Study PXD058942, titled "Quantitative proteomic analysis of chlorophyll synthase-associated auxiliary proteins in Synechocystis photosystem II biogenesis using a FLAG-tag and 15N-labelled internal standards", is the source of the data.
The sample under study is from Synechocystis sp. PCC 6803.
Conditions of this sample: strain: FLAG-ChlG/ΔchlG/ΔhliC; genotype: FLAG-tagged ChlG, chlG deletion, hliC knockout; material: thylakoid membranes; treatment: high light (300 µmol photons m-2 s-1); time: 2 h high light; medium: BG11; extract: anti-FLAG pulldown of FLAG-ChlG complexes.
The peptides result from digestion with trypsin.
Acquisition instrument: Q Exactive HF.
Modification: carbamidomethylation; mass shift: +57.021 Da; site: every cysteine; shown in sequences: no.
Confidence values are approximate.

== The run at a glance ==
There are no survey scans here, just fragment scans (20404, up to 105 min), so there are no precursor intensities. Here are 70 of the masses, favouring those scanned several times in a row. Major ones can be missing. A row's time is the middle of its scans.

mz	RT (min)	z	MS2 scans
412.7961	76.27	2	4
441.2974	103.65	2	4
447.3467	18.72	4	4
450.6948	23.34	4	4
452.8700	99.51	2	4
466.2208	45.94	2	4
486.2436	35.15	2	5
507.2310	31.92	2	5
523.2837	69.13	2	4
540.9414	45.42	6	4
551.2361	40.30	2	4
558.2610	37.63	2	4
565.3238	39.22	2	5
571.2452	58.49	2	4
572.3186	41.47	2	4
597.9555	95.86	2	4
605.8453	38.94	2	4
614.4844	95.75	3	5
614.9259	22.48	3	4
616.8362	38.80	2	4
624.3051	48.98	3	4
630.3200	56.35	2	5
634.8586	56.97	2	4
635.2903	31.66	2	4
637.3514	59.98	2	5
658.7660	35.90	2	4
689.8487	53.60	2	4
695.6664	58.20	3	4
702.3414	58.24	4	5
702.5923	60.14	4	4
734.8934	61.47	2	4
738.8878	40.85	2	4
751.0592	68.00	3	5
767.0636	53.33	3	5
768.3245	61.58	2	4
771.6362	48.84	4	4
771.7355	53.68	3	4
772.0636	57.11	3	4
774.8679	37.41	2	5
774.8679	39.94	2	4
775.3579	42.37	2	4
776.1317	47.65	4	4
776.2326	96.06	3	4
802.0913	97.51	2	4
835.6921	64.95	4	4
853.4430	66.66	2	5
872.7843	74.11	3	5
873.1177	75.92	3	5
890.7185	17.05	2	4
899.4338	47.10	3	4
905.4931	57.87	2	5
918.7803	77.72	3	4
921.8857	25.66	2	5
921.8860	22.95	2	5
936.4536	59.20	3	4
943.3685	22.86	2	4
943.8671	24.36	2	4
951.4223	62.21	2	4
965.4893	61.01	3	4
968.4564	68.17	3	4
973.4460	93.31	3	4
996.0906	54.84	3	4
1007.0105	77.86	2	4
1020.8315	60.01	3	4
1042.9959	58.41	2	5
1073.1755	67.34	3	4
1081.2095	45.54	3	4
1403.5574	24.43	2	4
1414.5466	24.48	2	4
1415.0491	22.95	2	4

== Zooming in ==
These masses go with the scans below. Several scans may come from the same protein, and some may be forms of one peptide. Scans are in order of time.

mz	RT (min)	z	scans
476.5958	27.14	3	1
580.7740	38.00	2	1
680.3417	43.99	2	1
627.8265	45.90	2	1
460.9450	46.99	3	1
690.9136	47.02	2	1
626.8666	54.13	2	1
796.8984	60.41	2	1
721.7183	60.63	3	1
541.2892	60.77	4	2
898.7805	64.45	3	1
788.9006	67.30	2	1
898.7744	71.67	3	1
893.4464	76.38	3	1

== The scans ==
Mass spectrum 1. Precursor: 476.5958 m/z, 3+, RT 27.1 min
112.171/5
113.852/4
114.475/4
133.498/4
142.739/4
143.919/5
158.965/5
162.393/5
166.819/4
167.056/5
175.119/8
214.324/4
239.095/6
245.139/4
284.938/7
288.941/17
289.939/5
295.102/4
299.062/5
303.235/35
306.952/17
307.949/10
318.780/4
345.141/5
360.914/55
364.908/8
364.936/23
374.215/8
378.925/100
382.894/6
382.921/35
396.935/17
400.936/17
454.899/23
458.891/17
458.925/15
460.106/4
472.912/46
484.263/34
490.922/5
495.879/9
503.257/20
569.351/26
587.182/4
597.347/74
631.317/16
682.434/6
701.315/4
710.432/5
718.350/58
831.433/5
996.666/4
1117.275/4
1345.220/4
Marked peaks: 175.119 is y1 +R, 374.215 is y3 +AQ, 503.257 is y4 +E, 631.317 is y5 +Q, 718.350 is y6 +S, 831.433 is y7 +I, 484.263 is b5, 597.347 is b6 +I, 710.432 is b7 +I, 569.351 is a6, 682.434 is a7, 345.141 is internal-SQE
Top candidate: RQAAGIISQEAQR - confident, 99%
From: Small ribosomal subunit protein uS2 (rpsB, P74071)

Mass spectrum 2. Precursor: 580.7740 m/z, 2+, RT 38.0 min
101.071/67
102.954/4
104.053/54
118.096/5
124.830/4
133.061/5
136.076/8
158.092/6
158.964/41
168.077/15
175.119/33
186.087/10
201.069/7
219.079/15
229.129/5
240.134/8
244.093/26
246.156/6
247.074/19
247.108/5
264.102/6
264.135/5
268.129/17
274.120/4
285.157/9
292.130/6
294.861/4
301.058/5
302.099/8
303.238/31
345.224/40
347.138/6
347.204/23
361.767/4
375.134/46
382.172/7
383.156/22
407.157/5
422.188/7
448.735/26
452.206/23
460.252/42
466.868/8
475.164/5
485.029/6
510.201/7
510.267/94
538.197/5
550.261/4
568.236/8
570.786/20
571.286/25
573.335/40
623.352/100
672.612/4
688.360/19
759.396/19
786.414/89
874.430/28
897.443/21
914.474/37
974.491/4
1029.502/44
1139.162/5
Marked peaks: 175.119 is y1 +R, 246.156 is y2 +A, 347.204 is y3 +T, 510.267 is y4 +Y, 623.352 is y5 +I, 786.414 is y6 +Y, 914.474 is y7 +Q, 1029.502 is y8 +D, 247.074 is b2 +MD, 375.134 is b3 +Q, 538.197 is b4 +Y, 158.092 is y1-NH3, 229.129 is y2-NH3, 897.443 is y7-NH3, 448.735 is y7-H2O++, 219.079 is a2, 347.138 is a3, 510.201 is a4, 244.093 is internal-DQ, 264.135 is internal-QY-CO, 292.130 is internal-QY, 407.157 is internal-DQY, 101.071 is imm Q, 104.053 is imm M, 136.076 is imm Y
Top candidate: MDQYIYTAR - confident, 99%
From: Small ribosomal subunit protein uS2 (rpsB, P74071)

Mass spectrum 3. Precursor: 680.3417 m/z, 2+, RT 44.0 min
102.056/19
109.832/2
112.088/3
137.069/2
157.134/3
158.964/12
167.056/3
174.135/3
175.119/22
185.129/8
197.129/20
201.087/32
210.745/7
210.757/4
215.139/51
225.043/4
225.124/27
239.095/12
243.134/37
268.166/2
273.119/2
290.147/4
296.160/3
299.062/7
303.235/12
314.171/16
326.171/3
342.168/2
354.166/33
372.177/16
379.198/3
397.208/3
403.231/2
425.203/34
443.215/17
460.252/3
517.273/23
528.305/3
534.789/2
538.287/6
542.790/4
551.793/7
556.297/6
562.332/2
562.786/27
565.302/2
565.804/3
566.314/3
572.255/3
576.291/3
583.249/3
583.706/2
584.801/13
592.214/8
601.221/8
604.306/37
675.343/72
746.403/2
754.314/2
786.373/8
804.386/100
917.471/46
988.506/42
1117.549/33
Marked peaks: 175.119 is y1 +R, 290.147 is y2 +D, 403.231 is y3 +I, 460.252 is y4 +G, 517.273 is y5 +G, 604.306 is y6 +S, 675.343 is y7 +A, 804.386 is y8 +E, 917.471 is y9 +L, 988.506 is y10 +A, 1117.549 is y11 +E, 243.134 is b2 +EL, 372.177 is b3 +E, 443.215 is b4 +A, 556.297 is b5 +L, 273.119 is y2-NH3, 786.373 is y8-H2O, 225.124 is b2-H2O, 354.166 is b3-H2O, 425.203 is b4-H2O, 538.287 is b5-H2O, 102.056 is a1, 215.139 is a2, 528.305 is a5, 157.134 is internal-AL-CO, 185.129 is internal-AL, 201.087 is internal-EA, 296.160 is internal-LEA-H2O, 314.171 is internal-LEA, 112.088 is imm R-NH3
Top candidate: ELEALEASGGIDR - confident, 99%
From: Small ribosomal subunit protein uS2 (rpsB, P74071)

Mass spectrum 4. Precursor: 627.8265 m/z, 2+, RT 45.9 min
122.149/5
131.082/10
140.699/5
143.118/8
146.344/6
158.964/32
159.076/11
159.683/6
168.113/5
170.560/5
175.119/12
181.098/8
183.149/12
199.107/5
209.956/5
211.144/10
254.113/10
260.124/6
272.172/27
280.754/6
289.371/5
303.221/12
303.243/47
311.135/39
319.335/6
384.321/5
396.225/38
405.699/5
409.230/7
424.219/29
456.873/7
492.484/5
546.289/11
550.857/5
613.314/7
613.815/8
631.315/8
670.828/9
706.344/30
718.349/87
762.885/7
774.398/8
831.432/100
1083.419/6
Compared with scan 1, this peptide measures about 173.13 Da lighter. Shared peaks include that scan's y1, y5, y6 and y7. Shifted by that mass: that scan's b5 to 311.135 (b4 here), b6 to 424.219 (b5 here).
Marked peaks: 175.119 is y1 +R, 631.315 is y5, 718.349 is y6 +S, 831.432 is y7 +I, 254.113 is b3 +[Gln->pyro-Glu]-QAA, 311.135 is b4 +G, 424.219 is b5 +I, 396.225 is a5
Top candidate: [Gln->pyro-Glu]-QAAGIISQEAQR - confident, 99%
From: Small ribosomal subunit protein uS2 (rpsB, P74071)

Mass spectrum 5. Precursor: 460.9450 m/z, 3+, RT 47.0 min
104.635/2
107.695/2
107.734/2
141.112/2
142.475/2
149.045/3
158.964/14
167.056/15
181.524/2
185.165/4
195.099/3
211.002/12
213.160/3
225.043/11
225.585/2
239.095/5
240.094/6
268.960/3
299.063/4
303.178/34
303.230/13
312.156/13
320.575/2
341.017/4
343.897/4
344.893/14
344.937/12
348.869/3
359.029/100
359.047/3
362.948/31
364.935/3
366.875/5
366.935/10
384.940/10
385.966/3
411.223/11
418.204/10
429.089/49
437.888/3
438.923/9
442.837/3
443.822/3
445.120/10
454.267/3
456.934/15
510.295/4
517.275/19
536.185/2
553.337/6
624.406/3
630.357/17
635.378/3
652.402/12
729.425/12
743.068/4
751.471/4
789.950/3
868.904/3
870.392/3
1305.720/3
Marked peaks: 303.178 is y2 +QR, 418.204 is y3 +D, 517.275 is y4 +V, 630.357 is y5 +I, 729.425 is y6 +V, 454.267 is b4, 553.337 is b5 +V, 652.402 is b6 +V, 751.471 is b7 +V, 635.378 is b6-NH3, 624.406 is a6, 312.156 is internal-PDV, 411.223 is internal-PDVV, 510.295 is internal-PDVVV
Top candidate: KLPDVVVIVDQR - confident, 99%
From: Small ribosomal subunit protein uS2 (rpsB, P74071)

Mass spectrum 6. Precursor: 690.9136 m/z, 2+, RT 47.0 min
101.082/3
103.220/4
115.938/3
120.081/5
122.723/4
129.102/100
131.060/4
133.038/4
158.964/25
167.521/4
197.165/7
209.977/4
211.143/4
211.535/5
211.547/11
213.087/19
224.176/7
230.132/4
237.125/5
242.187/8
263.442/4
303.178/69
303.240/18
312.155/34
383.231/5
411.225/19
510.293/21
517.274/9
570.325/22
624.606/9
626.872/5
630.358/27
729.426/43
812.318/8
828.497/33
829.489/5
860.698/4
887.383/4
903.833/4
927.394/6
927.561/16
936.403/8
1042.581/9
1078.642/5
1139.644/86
The same neutral mass as scan 5, at another charge and at about the same time. Recurring here: that scan's y2, y4, y5 and y6.
Marked peaks: 303.178 is y2 +QR, 517.274 is y4 +VD, 630.358 is y5 +I, 729.426 is y6 +V, 828.497 is y7 +V, 927.561 is y8 +V, 1042.581 is y9 +D, 1139.644 is y10 +P, 570.325 is y10++, 626.872 is y11++ +L, 242.187 is b2 +KL, 224.176 is b2-H2O, 211.143 is internal-LP, 213.087 is internal-PD, 312.155 is internal-PDV, 411.225 is internal-PDVV, 510.293 is internal-PDVVV
Top candidate: KLPDVVVIVDQR - confident, 99%
From: Small ribosomal subunit protein uS2 (rpsB, P74071)

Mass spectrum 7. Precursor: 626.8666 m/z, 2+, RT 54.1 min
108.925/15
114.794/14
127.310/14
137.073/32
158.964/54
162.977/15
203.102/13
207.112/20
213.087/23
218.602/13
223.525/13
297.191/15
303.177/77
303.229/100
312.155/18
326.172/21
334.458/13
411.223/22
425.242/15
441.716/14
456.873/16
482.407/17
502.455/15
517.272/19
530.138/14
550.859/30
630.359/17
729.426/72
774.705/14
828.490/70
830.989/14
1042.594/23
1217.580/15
Against scan 6, the neutral mass is about 128.09 Da lighter. Recurring here: scan 6's y2, y4, y5, y6, y7 and y9.
Marked peaks: 303.177 is y2 +QR, 517.272 is y4 +VD, 630.359 is y5 +I, 729.426 is y6 +V, 828.490 is y7 +V, 1042.594 is y9 +DV, 326.172 is b3 +LPD, 425.242 is b4 +V, 312.155 is internal-PDV, 411.223 is internal-PDVV
Top candidate: LPDVVVIVDQR - confident, 99%
From: Small ribosomal subunit protein uS2 (rpsB, P74071)

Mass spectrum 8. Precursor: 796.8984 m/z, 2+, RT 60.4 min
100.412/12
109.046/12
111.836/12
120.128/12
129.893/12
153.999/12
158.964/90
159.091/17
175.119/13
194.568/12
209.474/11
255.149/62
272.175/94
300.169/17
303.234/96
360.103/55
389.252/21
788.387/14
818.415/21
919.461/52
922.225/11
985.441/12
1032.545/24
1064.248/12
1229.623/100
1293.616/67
Marked peaks: 175.119 is y1 +R, 389.252 is y3 +TI, 818.415 is y6 +NWE, 919.461 is y7 +T, 1032.545 is y8 +L, 1293.616 is y11 +GGM[Oxidation], 300.169 is b2 +WL, 1229.623 is y11-CH4SO, 272.175 is a2, 788.387 is parent-NH3++, 159.091 is imm W
Top candidate: WLGGM[Oxidation]LTNWETIR - confident, 99%
From: Small ribosomal subunit protein uS2 (rpsB, P74071)

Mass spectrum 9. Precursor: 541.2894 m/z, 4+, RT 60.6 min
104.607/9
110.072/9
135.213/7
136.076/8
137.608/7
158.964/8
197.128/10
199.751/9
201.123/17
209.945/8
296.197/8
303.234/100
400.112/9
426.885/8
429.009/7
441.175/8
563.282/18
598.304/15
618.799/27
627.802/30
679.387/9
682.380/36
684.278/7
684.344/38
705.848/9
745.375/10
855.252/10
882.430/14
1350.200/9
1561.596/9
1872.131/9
Marked peaks: 598.304 is y5, 745.375 is y6 +F, 882.430 is y7 +H, 563.282 is y10++ +SGV, 627.802 is y11++ +E, 684.344 is y12++ +L, 197.128 is b2 +PV, 296.197 is b3 +V, 682.380 is b7, 618.799 is y11-H2O++, 201.123 is internal-SL, 110.072 is imm H
Top candidate: PVVSLADLLESGVHFGHQTR - fairly confident, 90%
From: Small ribosomal subunit protein uS2 (rpsB, P74071)

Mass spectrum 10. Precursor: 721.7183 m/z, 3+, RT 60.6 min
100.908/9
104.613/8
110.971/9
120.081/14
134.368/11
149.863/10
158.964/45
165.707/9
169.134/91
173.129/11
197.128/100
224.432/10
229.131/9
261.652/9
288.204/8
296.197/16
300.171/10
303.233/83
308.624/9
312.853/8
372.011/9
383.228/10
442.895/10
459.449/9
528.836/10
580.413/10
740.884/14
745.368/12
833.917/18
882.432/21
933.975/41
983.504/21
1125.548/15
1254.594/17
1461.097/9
Marked peaks: 745.368 is y6, 882.432 is y7 +H, 1125.548 is y10 +SGV, 1254.594 is y11 +E, 740.884 is y13++ +LL, 833.917 is y15++ +AD, 933.975 is y17++ +SL, 983.504 is y18++ +V, 197.128 is b2 +PV, 296.197 is b3 +V, 383.228 is b4 +S, 169.134 is a2, 120.081 is imm F
Top candidate: PVVSLADLLESGVHFGHQTR isolated at M+1 - fairly confident, 90%
From: Small ribosomal subunit protein uS2 (rpsB, P74071)

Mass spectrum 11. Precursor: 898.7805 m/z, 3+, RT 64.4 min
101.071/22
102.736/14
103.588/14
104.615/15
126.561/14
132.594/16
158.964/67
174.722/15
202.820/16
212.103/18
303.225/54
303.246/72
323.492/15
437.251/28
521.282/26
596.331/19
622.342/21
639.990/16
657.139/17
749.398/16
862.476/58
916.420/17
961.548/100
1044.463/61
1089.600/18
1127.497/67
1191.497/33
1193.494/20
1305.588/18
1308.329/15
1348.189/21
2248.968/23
Marked peaks: 437.251 is y3 +YVR, 1044.463 is y8, 1191.497 is y9 +M[Oxidation], 916.420 is y15++, 521.282 is b5, 749.398 is b7 +ID, 862.476 is b8 +L, 961.548 is b9 +V, 1089.600 is b10 +Q, 1127.497 is y9-CH4SO, 622.342 is b12-H2O++, 101.071 is imm Q
Top candidate: NGVHIIDLVQTAQLM[Oxidation]EDAYEYVR isolated at M+1 - fairly confident, 90%
From: Small ribosomal subunit protein uS2 (rpsB, P74071)

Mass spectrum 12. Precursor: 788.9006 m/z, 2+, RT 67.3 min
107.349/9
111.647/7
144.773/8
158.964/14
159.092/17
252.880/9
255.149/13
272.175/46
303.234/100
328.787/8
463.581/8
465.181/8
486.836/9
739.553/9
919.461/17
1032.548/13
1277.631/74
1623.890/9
Relative to scan 8, this peptide measures about 16.00 Da lighter. Shared peaks include that scan's y7 and y8. Moved by the same mass: that scan's y11 to 1277.631.
Marked peaks: 919.461 is y7, 1032.548 is y8 +L, 1277.631 is y11 +GGM, 272.175 is a2, 159.092 is imm W
Top candidate: WLGGMLTNWETIR - fairly confident, 90%
From: Small ribosomal subunit protein uS2 (rpsB, P74071)

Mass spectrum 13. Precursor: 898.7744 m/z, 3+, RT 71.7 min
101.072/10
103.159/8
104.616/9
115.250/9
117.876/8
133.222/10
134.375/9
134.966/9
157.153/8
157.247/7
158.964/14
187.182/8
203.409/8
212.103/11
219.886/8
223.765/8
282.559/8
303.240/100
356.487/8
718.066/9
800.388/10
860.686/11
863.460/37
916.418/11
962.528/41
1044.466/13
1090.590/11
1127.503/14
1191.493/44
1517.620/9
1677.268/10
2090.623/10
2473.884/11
Marked peaks: 800.388 is y6, 1044.466 is y8 +ED, 1191.493 is y9 +M[Oxidation], 916.418 is y15++, 863.460 is b8, 962.528 is b9 +V, 1090.590 is b10 +Q, 1127.503 is y9-CH4SO, 101.072 is imm Q
Top candidate: N[Deamidated]GVHIIDLVQTAQLM[Oxidation]EDAYEYVR - leaning, 75%; alternatively something else - doubtful, 25%
From: Small ribosomal subunit protein uS2 (rpsB, P74071), if the peptide is right

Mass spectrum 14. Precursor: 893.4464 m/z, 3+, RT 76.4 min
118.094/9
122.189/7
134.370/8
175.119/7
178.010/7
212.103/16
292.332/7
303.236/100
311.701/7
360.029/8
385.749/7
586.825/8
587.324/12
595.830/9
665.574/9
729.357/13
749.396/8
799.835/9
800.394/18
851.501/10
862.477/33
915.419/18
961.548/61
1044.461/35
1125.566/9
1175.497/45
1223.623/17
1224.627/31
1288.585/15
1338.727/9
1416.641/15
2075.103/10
Marked peaks: 175.119 is y1 +R, 729.357 is y5, 800.394 is y6 +A, 915.419 is y7 +D, 1044.461 is y8 +E, 1175.497 is y9 +M, 1288.585 is y10 +L, 1416.641 is y11 +Q, 749.396 is b7, 862.477 is b8 +L, 961.548 is b9 +V, 595.830 is b11++ +QT, 586.825 is b11-H2O++, 587.324 is b11-H2O++ 13C
Top candidate: NGVHIIDLVQTAQLMEDAYEYVR isolated at M+1 - confident, 99%
From: Small ribosomal subunit protein uS2 (rpsB, P74071)

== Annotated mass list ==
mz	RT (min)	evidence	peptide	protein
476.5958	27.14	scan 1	RQAAGIISQEAQR	rpsB
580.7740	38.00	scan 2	MDQYIYTAR	rpsB
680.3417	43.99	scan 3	ELEALEASGGIDR	rpsB
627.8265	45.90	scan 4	[Gln->pyro-Glu]-QAAGIISQEAQR	rpsB
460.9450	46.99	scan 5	KLPDVVVIVDQR	rpsB
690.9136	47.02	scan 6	KLPDVVVIVDQR	rpsB
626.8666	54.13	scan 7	LPDVVVIVDQR	rpsB
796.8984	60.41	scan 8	WLGGM[Oxidation]LTNWETIR	rpsB
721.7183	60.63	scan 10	PVVSLADLLESGVHFGHQTR isolated at M+1	rpsB
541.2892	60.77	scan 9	PVVSLADLLESGVHFGHQTR	rpsB
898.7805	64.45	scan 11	NGVHIIDLVQTAQLM[Oxidation]EDAYEYVR isolated at M+1	rpsB
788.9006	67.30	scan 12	WLGGMLTNWETIR	rpsB
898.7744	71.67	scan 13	N[Deamidated]GVHIIDLVQTAQLM[Oxidation]EDAYEYVR (uncertain)	rpsB, if the peptide is right
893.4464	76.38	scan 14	NGVHIIDLVQTAQLMEDAYEYVR isolated at M+1	rpsB

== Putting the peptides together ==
- Scans 1, 2, 3, 4, 5, 6, 7, 8, 9, 10, 11, 12 and 14: 9 peptides of Small ribosomal subunit protein uS2 (rpsB, P74071). These scans cover residues 2-21, 27-58, 74-86, 96-108, 116-128 and 156-167 of its 269 residues. Scan 13 may belong here too.